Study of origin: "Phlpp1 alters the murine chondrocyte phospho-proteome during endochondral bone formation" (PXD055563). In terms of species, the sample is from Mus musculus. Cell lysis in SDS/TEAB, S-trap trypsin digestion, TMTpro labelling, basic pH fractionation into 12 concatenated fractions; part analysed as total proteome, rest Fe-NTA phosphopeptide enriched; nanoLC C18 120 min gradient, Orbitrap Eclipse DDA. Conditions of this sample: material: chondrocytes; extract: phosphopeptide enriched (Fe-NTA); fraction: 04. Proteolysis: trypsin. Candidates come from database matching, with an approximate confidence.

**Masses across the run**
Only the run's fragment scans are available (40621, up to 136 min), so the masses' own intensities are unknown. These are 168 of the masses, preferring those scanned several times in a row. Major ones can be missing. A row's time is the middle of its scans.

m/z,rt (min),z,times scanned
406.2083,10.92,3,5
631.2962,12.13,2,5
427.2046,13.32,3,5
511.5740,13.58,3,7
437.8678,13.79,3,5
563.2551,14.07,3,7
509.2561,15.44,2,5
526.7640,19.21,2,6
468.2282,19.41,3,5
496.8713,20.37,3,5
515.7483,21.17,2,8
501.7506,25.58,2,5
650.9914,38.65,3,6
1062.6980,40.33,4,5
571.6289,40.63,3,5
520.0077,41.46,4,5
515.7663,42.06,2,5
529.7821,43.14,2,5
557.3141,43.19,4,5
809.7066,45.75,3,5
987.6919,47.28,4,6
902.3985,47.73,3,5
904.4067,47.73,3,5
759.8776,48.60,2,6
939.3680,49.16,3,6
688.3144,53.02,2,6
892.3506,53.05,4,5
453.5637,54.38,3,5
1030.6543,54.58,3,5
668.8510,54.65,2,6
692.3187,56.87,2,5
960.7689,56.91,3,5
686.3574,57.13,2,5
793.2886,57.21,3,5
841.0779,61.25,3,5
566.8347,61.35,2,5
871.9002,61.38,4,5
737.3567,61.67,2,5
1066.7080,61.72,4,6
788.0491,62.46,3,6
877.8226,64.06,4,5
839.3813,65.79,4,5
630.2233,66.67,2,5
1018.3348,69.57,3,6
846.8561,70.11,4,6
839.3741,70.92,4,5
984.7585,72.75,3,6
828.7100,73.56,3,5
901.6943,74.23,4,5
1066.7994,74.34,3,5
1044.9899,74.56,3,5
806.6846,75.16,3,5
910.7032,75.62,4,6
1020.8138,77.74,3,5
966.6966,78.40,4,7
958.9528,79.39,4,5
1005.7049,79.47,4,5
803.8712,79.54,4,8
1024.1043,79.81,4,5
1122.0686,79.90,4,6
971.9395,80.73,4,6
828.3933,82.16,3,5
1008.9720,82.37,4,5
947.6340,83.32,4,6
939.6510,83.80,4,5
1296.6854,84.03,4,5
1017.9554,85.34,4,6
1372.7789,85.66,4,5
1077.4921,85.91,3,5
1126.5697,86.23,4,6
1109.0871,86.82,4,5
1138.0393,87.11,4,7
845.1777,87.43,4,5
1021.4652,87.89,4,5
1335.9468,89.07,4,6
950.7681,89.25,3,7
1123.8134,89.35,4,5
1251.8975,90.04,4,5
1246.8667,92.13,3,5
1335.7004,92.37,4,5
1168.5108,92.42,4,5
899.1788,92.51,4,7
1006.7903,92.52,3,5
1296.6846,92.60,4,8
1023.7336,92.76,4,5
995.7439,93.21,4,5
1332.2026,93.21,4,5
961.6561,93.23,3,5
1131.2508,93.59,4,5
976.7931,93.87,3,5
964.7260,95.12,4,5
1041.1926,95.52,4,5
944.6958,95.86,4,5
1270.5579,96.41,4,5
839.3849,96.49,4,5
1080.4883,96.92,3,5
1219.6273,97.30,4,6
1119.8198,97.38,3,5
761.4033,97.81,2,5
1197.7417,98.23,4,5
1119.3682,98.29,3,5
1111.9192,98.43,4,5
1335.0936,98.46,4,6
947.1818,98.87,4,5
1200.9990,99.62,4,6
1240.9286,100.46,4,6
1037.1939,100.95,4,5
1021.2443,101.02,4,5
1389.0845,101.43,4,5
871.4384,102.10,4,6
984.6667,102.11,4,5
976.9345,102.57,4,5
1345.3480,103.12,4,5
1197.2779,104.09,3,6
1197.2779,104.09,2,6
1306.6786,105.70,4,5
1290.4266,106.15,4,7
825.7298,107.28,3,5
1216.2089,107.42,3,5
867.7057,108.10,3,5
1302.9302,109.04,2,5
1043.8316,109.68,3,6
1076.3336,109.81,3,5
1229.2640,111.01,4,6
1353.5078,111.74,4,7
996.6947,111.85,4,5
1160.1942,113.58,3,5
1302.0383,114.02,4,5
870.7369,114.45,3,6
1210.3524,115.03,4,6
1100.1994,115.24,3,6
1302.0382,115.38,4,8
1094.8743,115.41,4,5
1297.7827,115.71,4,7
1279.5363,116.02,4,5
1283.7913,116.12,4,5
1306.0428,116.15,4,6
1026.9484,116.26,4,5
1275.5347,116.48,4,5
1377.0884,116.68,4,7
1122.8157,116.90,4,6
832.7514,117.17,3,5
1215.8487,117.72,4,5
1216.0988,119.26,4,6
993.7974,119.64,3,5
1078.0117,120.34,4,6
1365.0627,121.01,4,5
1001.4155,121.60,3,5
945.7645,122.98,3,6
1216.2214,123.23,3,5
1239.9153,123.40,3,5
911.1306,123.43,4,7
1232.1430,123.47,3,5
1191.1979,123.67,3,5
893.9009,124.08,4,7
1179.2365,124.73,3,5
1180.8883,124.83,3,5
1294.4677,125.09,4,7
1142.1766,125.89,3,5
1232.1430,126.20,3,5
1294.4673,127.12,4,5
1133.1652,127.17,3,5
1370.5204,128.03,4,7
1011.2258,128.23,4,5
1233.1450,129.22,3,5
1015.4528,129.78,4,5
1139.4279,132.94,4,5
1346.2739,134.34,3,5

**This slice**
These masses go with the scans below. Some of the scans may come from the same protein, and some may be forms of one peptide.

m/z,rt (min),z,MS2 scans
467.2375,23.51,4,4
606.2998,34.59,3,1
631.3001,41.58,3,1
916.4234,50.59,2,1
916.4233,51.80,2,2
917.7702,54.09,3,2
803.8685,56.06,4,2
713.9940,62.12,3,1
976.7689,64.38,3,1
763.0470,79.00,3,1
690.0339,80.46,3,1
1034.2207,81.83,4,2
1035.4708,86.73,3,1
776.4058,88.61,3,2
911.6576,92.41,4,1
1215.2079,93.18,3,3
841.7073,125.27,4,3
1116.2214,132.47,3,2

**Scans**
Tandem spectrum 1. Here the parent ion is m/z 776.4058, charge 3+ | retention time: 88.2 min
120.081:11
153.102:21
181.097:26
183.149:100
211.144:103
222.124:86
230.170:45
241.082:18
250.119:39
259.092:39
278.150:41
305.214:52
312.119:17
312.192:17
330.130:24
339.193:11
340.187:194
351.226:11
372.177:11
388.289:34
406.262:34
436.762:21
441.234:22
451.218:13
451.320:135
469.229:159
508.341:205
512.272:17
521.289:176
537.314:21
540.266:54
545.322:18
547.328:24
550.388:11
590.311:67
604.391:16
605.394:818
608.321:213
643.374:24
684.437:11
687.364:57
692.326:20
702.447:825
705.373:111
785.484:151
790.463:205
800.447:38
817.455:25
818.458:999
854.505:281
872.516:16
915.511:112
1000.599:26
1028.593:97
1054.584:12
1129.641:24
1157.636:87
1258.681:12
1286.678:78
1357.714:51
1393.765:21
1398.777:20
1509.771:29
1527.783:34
Assignments:
| m/z | ion |
|---|---|
| 451.320 | y1 +K[TMTpro] |
| 508.341 | y2 +G |
| 605.394 | y3 +P |
| 702.447 | y4 +P |
| 406.262 | b1 +[TMTpro]-T |
| 521.289 | b2 +D |
| 608.321 | b3 +S |
| 705.373 | b4 +P |
| 818.458 | b5 +L |
| 915.511 | b6 +P |
| 1028.593 | b7 +L |
| 1157.636 | b8 +E |
| 1286.678 | b9 +E |
| 1357.714 | b10 +A |
| 684.437 | y4-H2O |
| 785.484 | y5-H3PO4 |
| 872.516 | y6-H3PO4 |
| 436.762 | y6-H3PO4++ |
| 590.311 | b3-H2O |
| 687.364 | b4-H2O |
| 800.447 | b5-H2O |
| 1527.783 | b12-H3PO4 |
| 790.463 | a5 |
| 1000.599 | a7 |
| 1129.641 | a8 |
| 1258.681 | a9 |
| 183.149 | int(PL-CO) |
| 211.144 | int(PL) |
| 241.082 | int(EE-H2O) |
| 259.092 | int(EE) |
| 312.119 | int(EEA-H2O) |
| 330.130 | int(EEA) |
| 340.187 | int(PLE) |
| 372.177 | int(LEE) |
| 469.229 | int(PLEE) |
| 540.266 | int(PLEEA) |
| 305.214 | intact tag |
What it could be:
* [TMTpro]-TDSPLPLEEAST[Phospho]PPGK[TMTpro] [0.95]
Protein: Transmembrane protein 115 (Tmem115, Q9WUH1)

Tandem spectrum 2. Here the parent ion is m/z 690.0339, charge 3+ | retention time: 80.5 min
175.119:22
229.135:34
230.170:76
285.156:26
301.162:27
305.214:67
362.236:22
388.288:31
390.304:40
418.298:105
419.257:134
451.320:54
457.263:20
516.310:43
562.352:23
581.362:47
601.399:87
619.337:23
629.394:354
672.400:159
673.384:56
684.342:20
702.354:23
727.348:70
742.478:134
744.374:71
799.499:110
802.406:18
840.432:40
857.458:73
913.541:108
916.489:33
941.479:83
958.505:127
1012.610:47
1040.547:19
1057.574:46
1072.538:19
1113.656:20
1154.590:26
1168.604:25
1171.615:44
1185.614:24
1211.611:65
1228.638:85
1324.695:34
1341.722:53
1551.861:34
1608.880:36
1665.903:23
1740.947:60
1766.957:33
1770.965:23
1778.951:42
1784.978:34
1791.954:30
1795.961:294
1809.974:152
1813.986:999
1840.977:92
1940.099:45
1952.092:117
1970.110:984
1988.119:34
Assignments:
| m/z | ion |
|---|---|
| 175.119 | y1 +R |
| 362.236 | b1 +[TMTpro]-G |
| 419.257 | b2 +G |
| 516.310 | b3 +P |
| 629.394 | b4 +I |
| 742.478 | b5 +L |
| 799.499 | b6 +G |
| 913.541 | b7 +N |
| 1012.610 | b8 +V |
| 1113.656 | b9 +T |
| 301.162 | y3-H3PO4 |
| 457.263 | y4-H3PO4 |
| 229.135 | y4-H3PO4++ |
| 744.374 | y7-H3PO4 |
| 857.458 | y8-H3PO4 |
| 958.505 | y9-H3PO4 |
| 1057.574 | y10-H3PO4 |
| 1171.615 | y11-H3PO4 |
| 1228.638 | y12-H3PO4 |
| 1341.722 | y13-H3PO4 |
| 1551.861 | y15-H3PO4 |
| 1608.880 | y16-H3PO4 |
| 601.399 | a4 |
| 285.156 | int(LGN) |
| 305.214 | intact tag |
What it could be:
* [TMTpro]-GGPILGNVTISAERGS[Phospho]R [0.95]
Protein: Mitotic-spindle organizing protein 2 (Mzt2, Q9CQ25)

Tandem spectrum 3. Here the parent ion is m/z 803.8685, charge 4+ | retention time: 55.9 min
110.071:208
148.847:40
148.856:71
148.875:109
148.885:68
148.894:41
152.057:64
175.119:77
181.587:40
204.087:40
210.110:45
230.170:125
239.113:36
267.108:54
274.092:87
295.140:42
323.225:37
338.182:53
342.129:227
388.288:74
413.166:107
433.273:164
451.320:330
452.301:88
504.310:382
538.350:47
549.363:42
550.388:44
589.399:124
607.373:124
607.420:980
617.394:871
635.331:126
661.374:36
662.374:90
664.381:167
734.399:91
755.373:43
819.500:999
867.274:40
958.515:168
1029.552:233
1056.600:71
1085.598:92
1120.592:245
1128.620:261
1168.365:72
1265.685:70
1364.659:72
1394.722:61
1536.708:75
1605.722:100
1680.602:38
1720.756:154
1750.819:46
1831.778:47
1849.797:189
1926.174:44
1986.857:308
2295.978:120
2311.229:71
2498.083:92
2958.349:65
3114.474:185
Assignments:
| m/z | ion |
|---|---|
| 175.119 | y1 +R |
| 607.420 | y2 +K[TMTpro] |
| 819.500 | y4 +PD |
| 1120.592 | y7 +GED |
| 1364.659 | y9 +ED |
| 1536.708 | y11 +GD |
| 433.273 | b1 +[TMTpro]-Q |
| 504.310 | b2 +A |
| 617.394 | b3 +I |
| 958.515 | b6 +PED |
| 1029.552 | b7 +A |
| 1128.620 | b8 +V |
| 1265.685 | b9 +H |
| 1394.722 | b10 +E |
| 755.373 | b11++ +D |
| 1605.722 | y12-H3PO4 |
| 1720.756 | y13-H3PO4 |
| 1849.797 | y14-H3PO4 |
| 1986.857 | y15-H3PO4 |
| 2498.083 | y20-H3PO4 |
| 1750.819 | b14-H3PO4 |
| 1831.778 | b14-NH3 |
| 2295.978 | b19-H3PO4 |
| 589.399 | a3 |
| 239.113 | int(HE-CO) |
| 267.108 | int(HE) |
| 342.129 | int(PED) |
| 413.166 | int(PEDA) |
| 110.071 | imm. H |
What it could be:
* [TMTpro]-QAIPEDAVHEDS[Phospho]GDEDGEDPDK[TMTpro]R [0.99]
Protein: Histone deacetylase 2 (Hdac2, P70288)

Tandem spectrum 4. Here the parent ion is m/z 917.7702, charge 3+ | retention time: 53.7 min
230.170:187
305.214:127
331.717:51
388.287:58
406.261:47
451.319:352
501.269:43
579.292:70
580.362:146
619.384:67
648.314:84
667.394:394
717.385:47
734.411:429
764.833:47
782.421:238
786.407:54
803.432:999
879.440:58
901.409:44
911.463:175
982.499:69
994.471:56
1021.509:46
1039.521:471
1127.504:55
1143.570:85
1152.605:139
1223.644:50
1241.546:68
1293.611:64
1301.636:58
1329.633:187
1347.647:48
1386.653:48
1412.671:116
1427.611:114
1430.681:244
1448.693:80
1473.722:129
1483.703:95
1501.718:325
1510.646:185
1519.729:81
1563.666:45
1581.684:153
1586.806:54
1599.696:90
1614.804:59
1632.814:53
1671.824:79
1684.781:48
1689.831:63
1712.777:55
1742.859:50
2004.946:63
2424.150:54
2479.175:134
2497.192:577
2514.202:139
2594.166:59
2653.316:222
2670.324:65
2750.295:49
Assignments:
| m/z | ion |
|---|---|
| 451.319 | y1 +K[TMTpro] |
| 580.362 | y2 +E |
| 667.394 | y3 +S |
| 782.421 | y4 +D |
| 911.463 | y5 +E |
| 982.499 | y6 +A |
| 1039.521 | y7 +G |
| 1152.605 | y8 +I |
| 1223.644 | y9 +A |
| 406.261 | b1 +[TMTpro]-T |
| 619.384 | b3 +GR |
| 734.411 | b4 +D |
| 901.409 | b5 +S[Phospho] |
| 1127.504 | b7 +PE |
| 1241.546 | b8 +N |
| 1427.611 | b10 +GE |
| 764.833 | b11++ +T |
| 1599.696 | b12 +A |
| 1712.777 | b13 +I |
| 1021.509 | y7-H2O |
| 717.385 | b4-NH3 |
| 803.432 | b5-H3PO4 |
| 1143.570 | b8-H3PO4 |
| 1329.633 | b10-H3PO4 |
| 1430.681 | b11-H3PO4 |
| 1510.646 | b11-H2O |
| 1501.718 | b12-H3PO4 |
| 1581.684 | b12-H2O |
| 1614.804 | b13-H3PO4 |
| 1671.824 | b14-H3PO4 |
| 1742.859 | b15-H3PO4 |
| 1684.781 | a13 |
| 305.214 | intact tag |
What it could be:
* [TMTpro]-TGRDS[Phospho]PENGETAIGAEDSEK[TMTpro] [0.99]
Protein: Formin-binding protein 4 (Fnbp4, Q6ZQ03)

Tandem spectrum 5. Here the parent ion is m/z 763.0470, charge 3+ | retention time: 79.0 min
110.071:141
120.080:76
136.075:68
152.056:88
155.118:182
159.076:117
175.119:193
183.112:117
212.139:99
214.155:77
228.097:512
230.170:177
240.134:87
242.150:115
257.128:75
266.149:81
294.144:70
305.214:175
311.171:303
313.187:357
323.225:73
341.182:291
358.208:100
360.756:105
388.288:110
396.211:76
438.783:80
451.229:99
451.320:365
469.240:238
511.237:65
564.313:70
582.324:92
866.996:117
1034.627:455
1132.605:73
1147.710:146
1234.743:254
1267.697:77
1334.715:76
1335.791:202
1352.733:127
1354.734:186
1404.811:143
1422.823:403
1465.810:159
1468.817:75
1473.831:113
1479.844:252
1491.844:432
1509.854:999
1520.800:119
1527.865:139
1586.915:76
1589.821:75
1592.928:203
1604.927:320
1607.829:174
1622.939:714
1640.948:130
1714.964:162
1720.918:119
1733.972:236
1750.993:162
Assignments: no assignments
What it could be: unidentified

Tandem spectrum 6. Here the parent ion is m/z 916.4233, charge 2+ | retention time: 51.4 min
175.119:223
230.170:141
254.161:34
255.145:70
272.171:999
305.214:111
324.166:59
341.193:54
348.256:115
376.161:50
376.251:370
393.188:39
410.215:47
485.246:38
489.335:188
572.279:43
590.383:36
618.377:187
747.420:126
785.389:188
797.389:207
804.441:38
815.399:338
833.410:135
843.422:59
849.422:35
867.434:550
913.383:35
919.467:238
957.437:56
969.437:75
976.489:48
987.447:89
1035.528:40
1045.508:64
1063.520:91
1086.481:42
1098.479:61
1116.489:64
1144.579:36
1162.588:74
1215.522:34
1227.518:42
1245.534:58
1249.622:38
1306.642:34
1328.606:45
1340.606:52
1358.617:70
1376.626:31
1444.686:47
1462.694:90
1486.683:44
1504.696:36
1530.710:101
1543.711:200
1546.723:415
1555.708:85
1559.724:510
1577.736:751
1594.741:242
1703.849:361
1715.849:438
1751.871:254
Assignments:
| m/z | ion |
|---|---|
| 175.119 | y1 +R |
| 272.171 | y2 +P |
| 913.383 | y9 |
| 376.251 | b1 +[TMTpro]-A |
| 489.335 | b2 +L |
| 618.377 | b3 +E |
| 747.420 | b4 +E |
| 804.441 | b5 +G |
| 919.467 | b6 +D |
| 976.489 | b7 +G |
| 1063.520 | b8 +S |
| 1162.588 | b9 +V |
| 1249.622 | b10 +S |
| 1306.642 | b11 +G |
| 254.161 | y2-H2O |
| 255.145 | y2-NH3 |
| 341.193 | y3-H3PO4 |
| 485.246 | y5-H3PO4 |
| 572.279 | y6-H3PO4 |
| 376.161 | y7-H2O++ |
| 815.399 | y9-H3PO4 |
| 987.447 | y11-H3PO4 |
| 1116.489 | y12-H3PO4 |
| 1245.534 | y13-H3PO4 |
| 1358.617 | y14-H3PO4 |
| 1045.508 | b8-H2O |
| 1144.579 | b9-H2O |
| 1462.694 | b13-H3PO4 |
| 348.256 | a1 |
| 590.383 | a3 |
| 1035.528 | a8 |
| 867.434 | precursor-H3PO4++ |
| 305.214 | intact tag |
What it could be:
* [TMTpro]-ALEEGDGSVSGSS[Phospho]PR [0.98]
Protein: Formin-binding protein 4 (Fnbp4, Q6ZQ03)

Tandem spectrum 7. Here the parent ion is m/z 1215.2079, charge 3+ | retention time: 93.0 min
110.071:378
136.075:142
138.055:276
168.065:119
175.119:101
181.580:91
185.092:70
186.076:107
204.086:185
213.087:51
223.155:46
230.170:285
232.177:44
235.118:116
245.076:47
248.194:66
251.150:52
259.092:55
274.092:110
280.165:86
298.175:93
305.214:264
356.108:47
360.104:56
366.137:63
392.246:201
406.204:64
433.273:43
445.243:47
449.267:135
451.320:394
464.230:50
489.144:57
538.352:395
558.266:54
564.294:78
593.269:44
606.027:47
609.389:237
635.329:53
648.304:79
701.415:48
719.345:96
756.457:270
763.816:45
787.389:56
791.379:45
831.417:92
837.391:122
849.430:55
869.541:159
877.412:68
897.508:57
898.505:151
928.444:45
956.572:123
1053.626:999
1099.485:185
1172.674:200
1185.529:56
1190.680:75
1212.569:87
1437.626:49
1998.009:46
Assignments:
| m/z | ion |
|---|---|
| 451.320 | y1 +K[TMTpro] |
| 538.352 | y2 +S |
| 609.389 | y3 +A |
| 756.457 | y4 +F |
| 869.541 | y5 +L |
| 956.572 | y6 +S |
| 1053.626 | y7 +P |
| 1190.680 | y8 +H |
| 392.246 | b1 +[TMTpro]-S |
| 449.267 | b2 +G |
| 849.430 | b6 |
| 1172.674 | y8-H2O |
| 831.417 | b6-H2O |
| 185.092 | int(PS) |
| 223.155 | int(LH-CO) |
| 235.118 | int(HP) |
| 245.076 | int(ED) |
| 251.150 | int(LH) |
| 259.092 | int(EE) |
| 280.165 | int(PSL-H2O) |
| 298.175 | int(PSL) |
| 360.104 | int(EDD) |
| 445.243 | int(PSLF) |
| 489.144 | int(EEDD) |
| 110.071 | imm. H |
| 136.075 | imm. Y |
| 305.214 | intact tag |
What it could be:
* [TMTpro]-SGPTSDNEEEDDEEDGSY[Phospho]LHPSLFASK[TMTpro] [0.30]
* [TMTpro]-SGPTSDNEEEDDEEDGS[Phospho]YLHPSLFASK[TMTpro] [0.25]
* [TMTpro]-SGPTS[Phospho]DNEEEDDEEDGSYLHPSLFASK[TMTpro] [0.20]
* [TMTpro]-SGPT[Phospho]SDNEEEDDEEDGSYLHPSLFASK[TMTpro] [0.10]
Too few site-determining ions to place the modification firmly.
Protein: Splicing factor, suppressor of white-apricot homolog (Sfswap, Q3USH5)

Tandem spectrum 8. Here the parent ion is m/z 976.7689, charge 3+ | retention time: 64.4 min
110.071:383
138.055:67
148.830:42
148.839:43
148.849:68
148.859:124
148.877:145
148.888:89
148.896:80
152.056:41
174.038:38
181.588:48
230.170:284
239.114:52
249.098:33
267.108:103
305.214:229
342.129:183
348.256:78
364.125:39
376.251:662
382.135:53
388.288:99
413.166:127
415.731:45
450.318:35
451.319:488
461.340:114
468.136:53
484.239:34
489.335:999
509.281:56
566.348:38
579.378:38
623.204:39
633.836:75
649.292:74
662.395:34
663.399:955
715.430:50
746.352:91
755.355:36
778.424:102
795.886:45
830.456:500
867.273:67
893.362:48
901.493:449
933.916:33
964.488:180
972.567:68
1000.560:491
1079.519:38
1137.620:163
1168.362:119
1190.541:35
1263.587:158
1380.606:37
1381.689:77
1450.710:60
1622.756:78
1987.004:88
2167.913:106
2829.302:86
Assignments:
| m/z | ion |
|---|---|
| 451.319 | y1 +K[TMTpro] |
| 566.348 | y2 +D |
| 663.399 | y3 +P |
| 778.424 | y4 +D |
| 964.488 | y6 +GE |
| 1079.519 | y7 +D |
| 1380.606 | y10 +GDE |
| 376.251 | b1 +[TMTpro]-A |
| 489.335 | b2 +I |
| 715.430 | b4 +PE |
| 830.456 | b5 +D |
| 901.493 | b6 +A |
| 1000.560 | b7 +V |
| 1137.620 | b8 +H |
| 633.836 | b9++ +E |
| 1381.689 | b10 +D |
| 1190.541 | y8-H2O |
| 1450.710 | b11-H3PO4 |
| 1622.756 | b13-H3PO4 |
| 933.916 | b15-H3PO4++ |
| 2167.913 | b18-H3PO4 |
| 348.256 | a1 |
| 461.340 | a2 |
| 972.567 | a7 |
| 239.114 | int(HE-CO) |
| 249.098 | int(HE-H2O) |
| 267.108 | int(HE) |
| 342.129 | int(PED) |
| 364.125 | int(HED-H2O) |
| 382.135 | int(HED) |
| 413.166 | int(PEDA) |
| 649.292 | int(PEDAVH) |
| 110.071 | imm. H |
| 305.214 | intact tag |
What it could be:
* [TMTpro]-AIPEDAVHEDS[Phospho]GDEDGEDPDK[TMTpro] [0.99]
Protein: Histone deacetylase 2 (Hdac2, P70288)

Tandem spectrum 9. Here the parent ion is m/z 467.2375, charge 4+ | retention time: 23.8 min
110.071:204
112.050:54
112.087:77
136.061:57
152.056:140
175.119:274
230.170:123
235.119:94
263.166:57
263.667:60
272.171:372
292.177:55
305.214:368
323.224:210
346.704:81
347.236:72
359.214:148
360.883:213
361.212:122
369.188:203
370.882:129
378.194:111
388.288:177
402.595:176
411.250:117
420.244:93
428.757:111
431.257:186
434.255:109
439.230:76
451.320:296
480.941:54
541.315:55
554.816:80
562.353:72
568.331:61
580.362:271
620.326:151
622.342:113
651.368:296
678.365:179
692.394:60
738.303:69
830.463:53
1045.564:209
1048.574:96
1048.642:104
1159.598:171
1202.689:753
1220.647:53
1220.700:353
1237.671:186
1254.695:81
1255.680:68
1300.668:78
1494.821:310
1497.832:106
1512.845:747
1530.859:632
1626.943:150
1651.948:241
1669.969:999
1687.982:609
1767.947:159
Assignments:
| m/z | ion |
|---|---|
| 451.320 | y1 +K[TMTpro] |
| 580.362 | y2 +E |
| 359.214 | y3++ +H |
| 562.353 | y2-H2O |
| 110.071 | imm. H |
| 112.087 | imm. R-NH3 |
| 305.214 | intact tag |
What it could be:
* [TMTpro]-T[Phospho]RSRS[Phospho]PHEK[TMTpro] [0.65]
* [TMTpro]-T[Phospho]RS[Phospho]RSPHEK[TMTpro] [0.15]
* [TMTpro]-TRS[Phospho]RS[Phospho]PHEK[TMTpro] [0.10]
Too few site-determining ions to place the modification firmly.
Protein: Splicing factor, suppressor of white-apricot homolog (Sfswap, Q3USH5)

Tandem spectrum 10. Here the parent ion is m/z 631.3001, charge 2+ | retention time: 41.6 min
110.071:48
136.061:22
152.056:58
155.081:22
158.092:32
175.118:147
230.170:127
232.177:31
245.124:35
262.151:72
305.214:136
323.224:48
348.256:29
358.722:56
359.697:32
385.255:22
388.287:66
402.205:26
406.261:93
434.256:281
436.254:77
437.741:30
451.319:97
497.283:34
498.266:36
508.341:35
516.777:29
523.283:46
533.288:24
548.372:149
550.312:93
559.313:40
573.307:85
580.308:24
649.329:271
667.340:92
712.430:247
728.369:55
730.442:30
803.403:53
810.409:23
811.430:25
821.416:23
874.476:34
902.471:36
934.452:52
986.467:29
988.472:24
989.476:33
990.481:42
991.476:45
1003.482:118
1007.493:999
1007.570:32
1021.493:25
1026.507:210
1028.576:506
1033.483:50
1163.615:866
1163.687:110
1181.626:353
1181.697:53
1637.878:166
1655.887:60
Assignments:
| m/z | ion |
|---|---|
| 175.118 | y1 +R |
| 262.151 | y2 +S |
| 436.254 | b1 +[TMTpro]-M |
| 523.283 | b2 +S |
| 580.308 | b3 +G |
| 158.092 | y1-NH3 |
| 245.124 | y2-NH3 |
| 497.283 | y5-H2O |
| 498.266 | y5-NH3 |
| 728.369 | y8-H3PO4 |
| 649.329 | b4-H3PO4 |
| 803.403 | b6-H3PO4 |
| 902.471 | b7-H3PO4 |
| 305.214 | intact tag |
What it could be:
* [TMTpro]-MSGS[Phospho]PGVSR [0.90]
Protein: Splicing factor, suppressor of white-apricot homolog (Sfswap, Q3USH5)

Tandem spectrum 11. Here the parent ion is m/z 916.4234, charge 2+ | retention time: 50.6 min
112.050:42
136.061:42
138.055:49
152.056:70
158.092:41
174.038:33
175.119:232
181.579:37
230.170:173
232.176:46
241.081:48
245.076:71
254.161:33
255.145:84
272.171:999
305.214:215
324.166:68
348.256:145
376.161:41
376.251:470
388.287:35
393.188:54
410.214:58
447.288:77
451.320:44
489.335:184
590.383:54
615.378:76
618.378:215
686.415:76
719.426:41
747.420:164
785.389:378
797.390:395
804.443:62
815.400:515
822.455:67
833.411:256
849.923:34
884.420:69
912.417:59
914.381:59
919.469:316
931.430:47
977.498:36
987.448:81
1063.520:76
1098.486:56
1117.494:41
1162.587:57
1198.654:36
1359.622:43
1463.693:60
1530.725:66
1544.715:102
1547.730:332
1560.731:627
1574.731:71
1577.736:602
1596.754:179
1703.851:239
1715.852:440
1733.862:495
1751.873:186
Same precursor as scan 6. Recurring here: scan 6's b3, b4, b5, b6, b8, b9, y1 and y2.
Assignments:
| m/z | ion |
|---|---|
| 175.119 | y1 +R |
| 272.171 | y2 +P |
| 376.251 | b1 +[TMTpro]-A |
| 489.335 | b2 +L |
| 618.378 | b3 +E |
| 747.420 | b4 +E |
| 804.443 | b5 +G |
| 919.469 | b6 +D |
| 1063.520 | b8 +GS |
| 1162.587 | b9 +V |
| 158.092 | y1-NH3 |
| 254.161 | y2-H2O |
| 255.145 | y2-NH3 |
| 376.161 | y7-H2O++ |
| 815.400 | y9-H3PO4 |
| 987.448 | y11-H3PO4 |
| 348.256 | a1 |
| 590.383 | a3 |
| 719.426 | a4 |
| 305.214 | intact tag |
What it could be:
* [TMTpro]-ALEEGDGSVSGSS[Phospho]PR [0.85]
* [TMTpro]-ALEEGDGSVS[Phospho]GSSPR [0.10]
* [TMTpro]-ALEEGDGSVSGS[Phospho]SPR [0.05]
Too few site-determining ions to place the modification firmly.
Protein: Formin-binding protein 4 (Fnbp4, Q6ZQ03)

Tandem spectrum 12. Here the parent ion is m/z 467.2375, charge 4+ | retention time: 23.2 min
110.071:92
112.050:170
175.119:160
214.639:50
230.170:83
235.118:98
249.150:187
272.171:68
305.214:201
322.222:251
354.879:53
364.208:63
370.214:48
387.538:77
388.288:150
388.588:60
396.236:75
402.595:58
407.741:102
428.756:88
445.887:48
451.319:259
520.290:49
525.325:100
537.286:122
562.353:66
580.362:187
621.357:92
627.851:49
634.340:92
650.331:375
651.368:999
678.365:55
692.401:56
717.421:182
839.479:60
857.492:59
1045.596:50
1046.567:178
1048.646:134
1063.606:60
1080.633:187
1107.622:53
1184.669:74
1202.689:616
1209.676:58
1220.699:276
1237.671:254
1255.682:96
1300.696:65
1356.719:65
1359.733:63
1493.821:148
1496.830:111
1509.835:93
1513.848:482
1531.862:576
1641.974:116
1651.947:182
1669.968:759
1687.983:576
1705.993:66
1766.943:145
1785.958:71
Assignments:
| m/z | ion |
|---|---|
| 451.319 | y1 +K[TMTpro] |
| 580.362 | y2 +E |
| 717.421 | y3 +H |
| 407.741 | y4++ +P |
| 562.353 | y2-H2O |
| 110.071 | imm. H |
| 305.214 | intact tag |
What it could be:
* [TMTpro]-T[Phospho]RSRS[Phospho]PHEK[TMTpro] [0.65]
* [TMTpro]-T[Phospho]RS[Phospho]RSPHEK[TMTpro] [0.10]
* [TMTpro]-TRS[Phospho]RS[Phospho]PHEK[TMTpro] [0.10]
Too few site-determining ions to place the modification firmly.
Protein: Splicing factor, suppressor of white-apricot homolog (Sfswap, Q3USH5)

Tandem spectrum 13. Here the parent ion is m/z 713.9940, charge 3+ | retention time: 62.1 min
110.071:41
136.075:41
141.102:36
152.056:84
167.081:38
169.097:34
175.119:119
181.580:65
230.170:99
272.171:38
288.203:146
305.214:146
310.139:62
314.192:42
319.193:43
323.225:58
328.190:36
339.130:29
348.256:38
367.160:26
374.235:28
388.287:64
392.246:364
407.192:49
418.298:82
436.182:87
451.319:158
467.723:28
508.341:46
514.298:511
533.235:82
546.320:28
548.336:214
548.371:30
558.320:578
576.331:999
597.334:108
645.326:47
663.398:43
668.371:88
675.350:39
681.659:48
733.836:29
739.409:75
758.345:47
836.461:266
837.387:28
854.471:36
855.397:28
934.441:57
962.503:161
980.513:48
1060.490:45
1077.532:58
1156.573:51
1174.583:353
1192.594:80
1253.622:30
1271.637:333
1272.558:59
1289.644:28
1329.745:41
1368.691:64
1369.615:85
Assignments:
| m/z | ion |
|---|---|
| 175.119 | y1 +R |
| 288.203 | y2 +I |
| 514.298 | y4 +PE |
| 837.387 | y7 +AAT[Phospho] |
| 934.441 | y8 +P |
| 467.723 | y8++ |
| 392.246 | b1 +[TMTpro]-S |
| 597.334 | y5-H3PO4 |
| 668.371 | y6-H3PO4 |
| 739.409 | y7-H3PO4 |
| 836.461 | y8-H3PO4 |
| 980.513 | y10-H3PO4 |
| 1060.490 | y10-H2O |
| 1192.594 | y12-H3PO4 |
| 1272.558 | y12-H2O |
| 1289.644 | y13-H3PO4 |
| 1369.615 | y13-H2O |
| 645.326 | y13-H3PO4++ |
| 733.836 | y14-H2O++ |
| 558.320 | b3-H3PO4 |
| 141.102 | int(PA-CO) |
| 169.097 | int(PA) |
| 310.139 | int(PPD) |
| 367.160 | int(PPDG) |
| 407.192 | int(PPPD) |
| 305.214 | intact tag |
What it could be:
* [TMTpro]-SPS[Phospho]PPPDGSPAAT[Phospho]PEIR [0.85]
* [TMTpro]-SPSPPPDGS[Phospho]PAAT[Phospho]PEIR [0.15]
Too few site-determining ions to place the modification firmly.
Protein: Myc box-dependent-interacting protein 1 (Bin1, O08539)

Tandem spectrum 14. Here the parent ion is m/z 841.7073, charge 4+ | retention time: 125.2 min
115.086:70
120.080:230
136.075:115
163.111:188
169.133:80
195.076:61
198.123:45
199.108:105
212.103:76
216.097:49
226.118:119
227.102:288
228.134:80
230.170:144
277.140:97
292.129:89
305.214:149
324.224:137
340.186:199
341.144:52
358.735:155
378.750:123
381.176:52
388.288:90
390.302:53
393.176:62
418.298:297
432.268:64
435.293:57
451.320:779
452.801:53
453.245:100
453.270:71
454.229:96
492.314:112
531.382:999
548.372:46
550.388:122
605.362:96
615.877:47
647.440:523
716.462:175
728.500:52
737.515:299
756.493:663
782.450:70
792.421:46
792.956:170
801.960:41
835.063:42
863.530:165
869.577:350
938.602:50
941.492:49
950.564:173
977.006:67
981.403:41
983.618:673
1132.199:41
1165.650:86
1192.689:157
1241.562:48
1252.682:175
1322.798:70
Assignments:
| m/z | ion |
|---|---|
| 451.320 | y1 +K[TMTpro] |
| 550.388 | y2 +V |
| 647.440 | y3 +P |
| 324.224 | y3++ |
| 418.298 | b1 +[TMTpro]-I |
| 531.382 | b2 +L |
| 756.493 | b4 +PQ |
| 869.577 | b5 +I |
| 983.618 | b6 +N |
| 1322.798 | b9 +PEL |
| 716.462 | y4-H3PO4 |
| 358.735 | y4-H3PO4++ |
| 863.530 | y5-H3PO4 |
| 432.268 | y5-H3PO4++ |
| 950.564 | y6-H3PO4 |
| 1165.650 | y8-H3PO4 |
| 1252.682 | y9-H3PO4 |
| 1192.689 | b8-NH3 |
| 390.302 | a1 |
| 728.500 | a4 |
| 198.123 | int(PQ-CO) |
| 199.108 | int(PE-CO) |
| 212.103 | int(NP) |
| 216.097 | int(SQ) |
| 226.118 | int(PQ) |
| 227.102 | int(PE) |
| 228.134 | int(IN) |
| 292.129 | int(YQ) |
| 340.186 | int(PEL) |
| 341.144 | int(NPE) |
| 393.176 | int(YQT) |
| 453.245 | int(PQIN) |
| 453.270 | int(PELL) |
| 454.229 | int(INPE) |
| 120.080 | imm. F |
| 136.075 | imm. Y |
| 305.214 | intact tag |
What it could be:
* [TMTpro]-ILPQINPELLYQTSVSSQSFS[Phospho]PVK[TMTpro] [0.99]
Protein: MORC family CW-type zinc finger protein 3 (Morc3, F7BJB9)

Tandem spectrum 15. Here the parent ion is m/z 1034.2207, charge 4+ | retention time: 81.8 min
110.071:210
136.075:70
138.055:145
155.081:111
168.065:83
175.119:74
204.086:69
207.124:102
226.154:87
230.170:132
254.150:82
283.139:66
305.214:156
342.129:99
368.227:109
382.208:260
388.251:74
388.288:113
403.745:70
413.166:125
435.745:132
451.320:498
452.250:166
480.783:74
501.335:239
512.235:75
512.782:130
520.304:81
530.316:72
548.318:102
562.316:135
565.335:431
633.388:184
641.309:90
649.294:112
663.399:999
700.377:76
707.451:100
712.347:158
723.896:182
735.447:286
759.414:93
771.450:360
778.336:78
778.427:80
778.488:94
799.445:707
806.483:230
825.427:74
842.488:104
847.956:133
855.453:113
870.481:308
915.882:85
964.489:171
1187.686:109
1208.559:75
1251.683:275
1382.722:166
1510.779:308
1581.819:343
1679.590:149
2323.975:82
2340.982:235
Relative to scan 8, the neutral mass is about 1205.57 Da heavier. Shared peaks include scan 8's y1, y3, y4 and y6. Moved by the same mass: scan 8's b1 to 1581.819 (b12 here).
Assignments:
| m/z | ion |
|---|---|
| 451.320 | y1 +K[TMTpro] |
| 663.399 | y3 +PD |
| 778.427 | y4 +D |
| 964.489 | y6 +GE |
| 1208.559 | y8 +ED |
| 452.250 | b1 +[TMTpro]-M[Oxidation] |
| 565.335 | b2 +L |
| 799.445 | b4 +PH |
| 870.481 | b5 +A |
| 435.745 | b5++ |
| 512.782 | b7++ +PG |
| 562.316 | b8++ +V |
| 1251.683 | b9 +Q |
| 1382.722 | b10 +M |
| 1510.779 | b11 +Q |
| 1581.819 | b12 +A |
| 847.956 | b13++ +I |
| 915.882 | y14-H3PO4++ |
| 501.335 | b2-CH4SO |
| 735.447 | b4-CH4SO |
| 806.483 | b5-CH4SO |
| 1187.686 | b9-CH4SO |
| 771.450 | a4 |
| 842.488 | a5 |
| 155.081 | int(PG) |
| 254.150 | int(PGV) |
| 342.129 | int(PED) |
| 382.208 | int(PGVQ) |
| 413.166 | int(PEDA) |
| 512.235 | int(PEDAV) |
| 641.309 | int(PGVQMQ) |
| 649.294 | int(PEDAVH) |
| 110.071 | imm. H |
| 305.214 | intact tag |
What it could be:
* [TMTpro]-M[Oxidation]LPHAPGVQMQAIPEDAVHEDS[Phospho]GDEDGEDPDK[TMTpro] [0.99]
Protein: Histone deacetylase 2 (Hdac2, P70288)

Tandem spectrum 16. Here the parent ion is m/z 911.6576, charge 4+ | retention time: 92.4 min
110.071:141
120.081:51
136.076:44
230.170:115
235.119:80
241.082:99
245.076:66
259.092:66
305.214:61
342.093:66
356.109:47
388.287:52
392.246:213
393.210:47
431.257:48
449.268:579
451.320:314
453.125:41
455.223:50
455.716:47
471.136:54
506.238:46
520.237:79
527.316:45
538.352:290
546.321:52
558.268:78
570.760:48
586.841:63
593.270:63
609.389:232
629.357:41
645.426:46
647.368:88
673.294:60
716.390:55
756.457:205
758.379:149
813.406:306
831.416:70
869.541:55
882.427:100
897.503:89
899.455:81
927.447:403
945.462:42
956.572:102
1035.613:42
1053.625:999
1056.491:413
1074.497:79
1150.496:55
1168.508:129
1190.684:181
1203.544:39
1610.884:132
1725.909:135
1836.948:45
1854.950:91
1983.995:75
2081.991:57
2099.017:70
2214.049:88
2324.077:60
Assignments:
| m/z | ion |
|---|---|
| 451.320 | y1 +K[TMTpro] |
| 538.352 | y2 +S |
| 609.389 | y3 +A |
| 756.457 | y4 +F |
| 869.541 | y5 +L |
| 956.572 | y6 +S |
| 1053.625 | y7 +P |
| 527.316 | y7++ |
| 1190.684 | y8 +H |
| 1610.884 | y12 |
| 1725.909 | y13 +D |
| 1854.950 | y14 +E |
| 1983.995 | y15 +E |
| 2099.017 | y16 +D |
| 2214.049 | y17 +D |
| 392.246 | b1 +[TMTpro]-S |
| 449.268 | b2 +G |
| 546.321 | b3 +P |
| 647.368 | b4 +T |
| 1035.613 | y7-H2O |
| 586.841 | y8-H2O++ |
| 1836.948 | y14-H2O |
| 2081.991 | y16-NH3 |
| 431.257 | b2-H2O |
| 629.357 | b4-H2O |
| 716.390 | b5-H3PO4 |
| 831.416 | b6-H3PO4 |
| 945.462 | b7-H3PO4 |
| 1074.497 | b8-H3PO4 |
| 1203.544 | b9-H3PO4 |
| 235.119 | int(HP) |
| 241.082 | int(EE-H2O) |
| 245.076 | int(ED) |
| 259.092 | int(EE) |
| 110.071 | imm. H |
| 120.081 | imm. F |
| 136.076 | imm. Y |
| 305.214 | intact tag |
What it could be:
* [TMTpro]-SGPTS[Phospho]DNEEEDDEEDGSYLHPSLFASK[TMTpro] [0.95]
Protein: Splicing factor, suppressor of white-apricot homolog (Sfswap, Q3USH5)

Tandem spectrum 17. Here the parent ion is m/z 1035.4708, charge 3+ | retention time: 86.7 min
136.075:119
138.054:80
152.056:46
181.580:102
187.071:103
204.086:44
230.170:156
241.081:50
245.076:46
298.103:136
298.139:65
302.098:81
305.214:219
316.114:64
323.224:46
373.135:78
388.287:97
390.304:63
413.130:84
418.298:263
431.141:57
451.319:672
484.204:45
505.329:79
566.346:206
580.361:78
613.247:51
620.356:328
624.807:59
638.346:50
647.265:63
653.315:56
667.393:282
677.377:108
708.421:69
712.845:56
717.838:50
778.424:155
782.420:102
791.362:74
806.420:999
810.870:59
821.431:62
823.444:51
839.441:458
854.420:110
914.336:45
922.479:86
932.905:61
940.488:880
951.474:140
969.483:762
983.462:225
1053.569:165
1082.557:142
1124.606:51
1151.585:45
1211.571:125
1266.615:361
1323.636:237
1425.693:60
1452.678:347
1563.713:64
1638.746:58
Assignments:
| m/z | ion |
|---|---|
| 451.319 | y1 +K[TMTpro] |
| 566.346 | y2 +D |
| 667.393 | y3 +T |
| 782.420 | y4 +D |
| 839.441 | y5 +G |
| 940.488 | y6 +T |
| 1053.569 | y7 +I |
| 1124.606 | y8 +A |
| 1425.693 | y11 +GED |
| 418.298 | b1 +[TMTpro]-L |
| 505.329 | b2 +S |
| 620.356 | b3 +D |
| 677.377 | b4 +G |
| 806.420 | b5 +E |
| 969.483 | b6 +Y |
| 1082.557 | b7 +I |
| 821.431 | y5-H2O |
| 922.479 | y6-H2O |
| 951.474 | b6-H2O |
| 1151.585 | b8-H3PO4 |
| 1266.615 | b9-H3PO4 |
| 1323.636 | b10-H3PO4 |
| 1452.678 | b11-H3PO4 |
| 1638.746 | b13-H3PO4 |
| 390.304 | a1 |
| 778.424 | a5 |
| 187.071 | int(GE) |
| 245.076 | int(ED) |
| 298.103 | int(GEE-H2O) |
| 302.098 | int(DGE) |
| 316.114 | int(GEE) |
| 373.135 | int(GEEG) |
| 431.141 | int(DGEE) |
| 136.075 | imm. Y |
| 305.214 | intact tag |
What it could be:
* [TMTpro]-LSDGEYIS[Phospho]DGEEGEDAITGDTDK[TMTpro] [0.99]
Protein: 480-kDa ankyrinG (Ank3, W6PPR4)

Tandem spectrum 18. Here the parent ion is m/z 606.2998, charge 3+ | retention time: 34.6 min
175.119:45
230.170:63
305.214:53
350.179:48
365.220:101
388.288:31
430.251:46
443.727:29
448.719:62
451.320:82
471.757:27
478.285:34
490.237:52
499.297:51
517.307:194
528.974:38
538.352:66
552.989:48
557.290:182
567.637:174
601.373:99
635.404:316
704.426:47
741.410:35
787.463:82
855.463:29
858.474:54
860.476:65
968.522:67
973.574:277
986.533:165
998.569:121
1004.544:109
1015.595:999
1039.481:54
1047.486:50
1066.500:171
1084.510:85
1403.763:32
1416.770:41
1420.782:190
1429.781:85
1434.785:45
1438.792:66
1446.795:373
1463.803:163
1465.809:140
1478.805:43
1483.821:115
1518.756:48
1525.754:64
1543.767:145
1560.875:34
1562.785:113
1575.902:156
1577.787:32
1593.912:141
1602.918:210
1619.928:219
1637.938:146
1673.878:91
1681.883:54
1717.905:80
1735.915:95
Assignments:
| m/z | ion |
|---|---|
| 451.320 | y1 +K[TMTpro] |
| 538.352 | y2 +S |
| 635.404 | y3 +P |
| 350.179 | b3++ +[TMTpro]-ARS[Phospho] |
| 704.426 | y4-H2O |
| 601.373 | b3-H3PO4 |
| 365.220 | b4-H3PO4++ |
| 448.719 | b5-H3PO4++ |
| 1084.510 | b7-H3PO4 |
| 305.214 | intact tag |
What it could be:
* [TMTpro]-ARS[Phospho]QS[Phospho]TSPSK[TMTpro] [0.65]
* [TMTpro]-ARS[Phospho]QSTS[Phospho]PSK[TMTpro] [0.20]
Too few site-determining ions to place the modification firmly.
Protein: Splicing factor, suppressor of white-apricot homolog (Sfswap, Q3USH5)

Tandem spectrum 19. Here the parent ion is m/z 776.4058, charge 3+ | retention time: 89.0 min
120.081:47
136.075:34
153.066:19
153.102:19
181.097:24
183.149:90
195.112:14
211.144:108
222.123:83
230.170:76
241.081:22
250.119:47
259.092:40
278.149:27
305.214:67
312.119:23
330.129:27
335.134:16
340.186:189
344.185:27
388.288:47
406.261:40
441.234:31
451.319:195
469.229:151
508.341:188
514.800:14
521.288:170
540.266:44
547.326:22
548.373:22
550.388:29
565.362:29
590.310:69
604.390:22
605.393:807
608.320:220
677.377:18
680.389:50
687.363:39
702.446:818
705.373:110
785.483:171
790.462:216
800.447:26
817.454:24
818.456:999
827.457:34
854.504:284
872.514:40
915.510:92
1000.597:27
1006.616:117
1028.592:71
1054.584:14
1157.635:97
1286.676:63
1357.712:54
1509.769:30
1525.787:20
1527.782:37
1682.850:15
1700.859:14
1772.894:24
The same precursor as scan 1. The peaks in common include that scan's b7, b8, b9, b10, y1, y2, y3 and y4.
Assignments:
| m/z | ion |
|---|---|
| 451.319 | y1 +K[TMTpro] |
| 508.341 | y2 +G |
| 605.393 | y3 +P |
| 702.446 | y4 +P |
| 406.261 | b1 +[TMTpro]-T |
| 521.288 | b2 +D |
| 608.320 | b3 +S |
| 705.373 | b4 +P |
| 818.456 | b5 +L |
| 915.510 | b6 +P |
| 1028.592 | b7 +L |
| 1157.635 | b8 +E |
| 1286.676 | b9 +E |
| 1357.712 | b10 +A |
| 785.483 | y5-H3PO4 |
| 872.514 | y6-H3PO4 |
| 590.310 | b3-H2O |
| 687.363 | b4-H2O |
| 800.447 | b5-H2O |
| 1527.782 | b12-H3PO4 |
| 677.377 | a4 |
| 790.462 | a5 |
| 1000.597 | a7 |
| 183.149 | int(PL-CO) |
| 195.112 | int(PP) |
| 211.144 | int(PL) |
| 241.081 | int(EE-H2O) |
| 259.092 | int(EE) |
| 312.119 | int(EEA-H2O) |
| 330.129 | int(EEA) |
| 340.186 | int(PLE) |
| 469.229 | int(PLEE) |
| 540.266 | int(PLEEA) |
| 305.214 | intact tag |
What it could be:
* [TMTpro]-TDSPLPLEEAST[Phospho]PPGK[TMTpro] [0.95]
* [TMTpro]-TDSPLPLEEAS[Phospho]TPPGK[TMTpro] [0.05]
Too few site-determining ions to place the modification firmly.
Protein: Transmembrane protein 115 (Tmem115, Q9WUH1)

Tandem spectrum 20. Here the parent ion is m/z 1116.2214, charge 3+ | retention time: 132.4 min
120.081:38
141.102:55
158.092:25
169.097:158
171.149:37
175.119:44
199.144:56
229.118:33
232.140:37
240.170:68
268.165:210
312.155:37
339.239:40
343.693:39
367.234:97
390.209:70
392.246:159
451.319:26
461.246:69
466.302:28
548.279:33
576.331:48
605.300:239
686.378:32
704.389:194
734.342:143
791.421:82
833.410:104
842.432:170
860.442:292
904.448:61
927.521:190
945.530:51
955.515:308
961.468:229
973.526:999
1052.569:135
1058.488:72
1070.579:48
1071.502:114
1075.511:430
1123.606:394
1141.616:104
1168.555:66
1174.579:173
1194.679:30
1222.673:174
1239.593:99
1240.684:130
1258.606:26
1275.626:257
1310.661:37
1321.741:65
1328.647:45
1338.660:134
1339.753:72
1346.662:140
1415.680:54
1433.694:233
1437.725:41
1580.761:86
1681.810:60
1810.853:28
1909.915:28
Assignments:
| m/z | ion |
|---|---|
| 175.119 | y1 +R |
| 232.140 | y2 +G |
| 390.209 | y4 +GT |
| 461.246 | y5 +A |
| 548.279 | y6 +S |
| 605.300 | y7 +G |
| 734.342 | y8 +E |
| 833.410 | y9 +V |
| 904.448 | y10 +A |
| 961.468 | y11 +G |
| 1075.511 | y12 +N |
| 1174.579 | y13 +V |
| 1275.626 | y14 +T |
| 1346.662 | y15 +A |
| 1433.694 | y16 +S |
| 1580.761 | y17 +F |
| 1681.810 | y18 +T |
| 1810.853 | y19 +E |
| 1909.915 | y20 +V |
| 392.246 | b1 +[TMTpro]-S |
| 576.331 | b3 +PS |
| 704.389 | b4 +Q |
| 791.421 | b5 +S |
| 1071.502 | b7 +S[Phospho]L |
| 1168.555 | b8 +P |
| 1239.593 | b9 +A |
| 1338.660 | b10 +V |
| 1437.725 | b11 +V |
| 158.092 | y1-NH3 |
| 1058.488 | y12-NH3 |
| 1258.606 | y14-NH3 |
| 1328.647 | y15-H2O |
| 1415.680 | y16-H2O |
| 686.378 | b4-H2O |
| 860.442 | b6-H3PO4 |
| 973.526 | b7-H3PO4 |
| 1070.579 | b8-H3PO4 |
| 1141.616 | b9-H3PO4 |
| 1240.684 | b10-H3PO4 |
| 1339.753 | b11-H3PO4 |
| 1310.661 | a10 |
| 141.102 | int(PA-CO) |
| 169.097 | int(PA) |
| 171.149 | int(VV-CO) |
| 199.144 | int(VV) |
| 229.118 | int(VE) |
| 268.165 | int(PAV) |
| 367.234 | int(PAVV) |
| 466.302 | int(PAVVV) |
| 120.081 | imm. F |
What it could be:
* [TMTpro]-SPSQSS[Phospho]LPAVVVETFSATVNGAVEGSAGTGR [0.95]
Protein: a variant or close relative of Myc box-dependent-interacting protein 1 (Bin1, O08539)

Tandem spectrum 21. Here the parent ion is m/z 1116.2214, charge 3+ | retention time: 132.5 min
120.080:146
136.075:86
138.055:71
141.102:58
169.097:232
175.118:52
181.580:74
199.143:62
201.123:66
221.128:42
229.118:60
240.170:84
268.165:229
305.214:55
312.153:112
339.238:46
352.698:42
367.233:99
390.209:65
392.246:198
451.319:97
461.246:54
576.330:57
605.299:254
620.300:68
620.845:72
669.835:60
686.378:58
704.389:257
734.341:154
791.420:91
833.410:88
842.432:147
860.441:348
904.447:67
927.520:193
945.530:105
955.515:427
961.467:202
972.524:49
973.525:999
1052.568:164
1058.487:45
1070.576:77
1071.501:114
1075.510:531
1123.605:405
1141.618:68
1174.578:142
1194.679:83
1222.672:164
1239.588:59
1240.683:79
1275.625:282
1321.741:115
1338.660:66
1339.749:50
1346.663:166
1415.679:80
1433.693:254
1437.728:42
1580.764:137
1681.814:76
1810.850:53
The same precursor as scan 20 and at about the same time. The peaks in common include scan 20's y12, y13, y14, y15, y16, y17, y18 and y19.
Assignments:
| m/z | ion |
|---|---|
| 175.118 | y1 +R |
| 390.209 | y4 +GTG |
| 461.246 | y5 +A |
| 605.299 | y7 +GS |
| 734.341 | y8 +E |
| 833.410 | y9 +V |
| 904.447 | y10 +A |
| 961.467 | y11 +G |
| 1075.510 | y12 +N |
| 1174.578 | y13 +V |
| 1275.625 | y14 +T |
| 1346.663 | y15 +A |
| 1433.693 | y16 +S |
| 1580.764 | y17 +F |
| 1681.814 | y18 +T |
| 1810.850 | y19 +E |
| 392.246 | b1 +[TMTpro]-S |
| 576.330 | b3 +PS |
| 704.389 | b4 +Q |
| 791.420 | b5 +S |
| 1071.501 | b7 +S[Phospho]L |
| 1239.588 | b9 +PA |
| 1338.660 | b10 +V |
| 1437.728 | b11 +V |
| 1058.487 | y12-NH3 |
| 1415.679 | y16-H2O |
| 686.378 | b4-H2O |
| 860.441 | b6-H3PO4 |
| 973.525 | b7-H3PO4 |
| 1070.576 | b8-H3PO4 |
| 1141.618 | b9-H3PO4 |
| 1240.683 | b10-H3PO4 |
| 1339.749 | b11-H3PO4 |
| 141.102 | int(PA-CO) |
| 169.097 | int(PA) |
| 199.143 | int(VV) |
| 201.123 | int(TV) |
| 229.118 | int(VE) |
| 268.165 | int(PAV) |
| 367.233 | int(PAVV) |
| 120.080 | imm. F |
| 305.214 | intact tag |
What it could be:
* [TMTpro]-SPSQSS[Phospho]LPAVVVETFSATVNGAVEGSAGTGR [0.95]
Protein: a variant or close relative of Myc box-dependent-interacting protein 1 (Bin1, O08539)

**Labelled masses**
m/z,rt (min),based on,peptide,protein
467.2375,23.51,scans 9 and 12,[TMTpro]-T[Phospho]RSRS[Phospho]PHEK[TMTpro] (site uncertain),Sfswap
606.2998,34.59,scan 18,[TMTpro]-ARS[Phospho]QS[Phospho]TSPSK[TMTpro] (site uncertain),Sfswap
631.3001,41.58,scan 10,[TMTpro]-MSGS[Phospho]PGVSR,Sfswap
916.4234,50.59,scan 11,[TMTpro]-ALEEGDGSVSGSS[Phospho]PR (site uncertain),Fnbp4
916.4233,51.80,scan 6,[TMTpro]-ALEEGDGSVSGSS[Phospho]PR,Fnbp4
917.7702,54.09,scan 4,[TMTpro]-TGRDS[Phospho]PENGETAIGAEDSEK[TMTpro],Fnbp4
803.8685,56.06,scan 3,[TMTpro]-QAIPEDAVHEDS[Phospho]GDEDGEDPDK[TMTpro]R,Hdac2
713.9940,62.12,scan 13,[TMTpro]-SPS[Phospho]PPPDGSPAAT[Phospho]PEIR (site uncertain),Bin1
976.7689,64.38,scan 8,[TMTpro]-AIPEDAVHEDS[Phospho]GDEDGEDPDK[TMTpro],Hdac2
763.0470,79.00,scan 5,unassigned,-
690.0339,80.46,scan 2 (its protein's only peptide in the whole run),[TMTpro]-GGPILGNVTISAERGS[Phospho]R,Mzt2 (rests on one peptide)
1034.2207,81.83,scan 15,[TMTpro]-M[Oxidation]LPHAPGVQMQAIPEDAVHEDS[Phospho]GDEDGEDPDK[TMTpro],Hdac2
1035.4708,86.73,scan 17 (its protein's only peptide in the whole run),[TMTpro]-LSDGEYIS[Phospho]DGEEGEDAITGDTDK[TMTpro],Ank3 (rests on one peptide)
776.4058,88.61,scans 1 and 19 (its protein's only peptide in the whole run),[TMTpro]-TDSPLPLEEAST[Phospho]PPGK[TMTpro],Tmem115 (rests on one peptide)
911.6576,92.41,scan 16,[TMTpro]-SGPTS[Phospho]DNEEEDDEEDGSYLHPSLFASK[TMTpro],Sfswap
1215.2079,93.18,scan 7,[TMTpro]-SGPTSDNEEEDDEEDGSY[Phospho]LHPSLFASK[TMTpro] (site uncertain),Sfswap
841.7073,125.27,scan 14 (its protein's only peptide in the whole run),[TMTpro]-ILPQINPELLYQTSVSSQSFS[Phospho]PVK[TMTpro],Morc3 (rests on one peptide)
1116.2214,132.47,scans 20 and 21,[TMTpro]-SPSQSS[Phospho]LPAVVVETFSATVNGAVEGSAGTGR,a variant or close relative of Bin1

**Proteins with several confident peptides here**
- Scans 3, 8 and 15: 3 peptides of Histone deacetylase 2 (Hdac2, P70288). These scans cover residues 373-405 of its 488 residues.
- Scans 4, 6 and 11: 2 peptides of Formin-binding protein 4 (Fnbp4, Q6ZQ03). These scans cover residues 428-442 and 483-502 of its 1031 residues.
- Scans 7, 9, 10, 12, 16 and 18: 4 peptides of Splicing factor, suppressor of white-apricot homolog (Sfswap, Q3USH5). These scans cover residues 279-305, 828-836, 839-847 and 861-870 of its 945 residues.
- Scans 13, 20 and 21: 2 peptides of Myc box-dependent-interacting protein 1 (Bin1, O08539) or of its close relatives.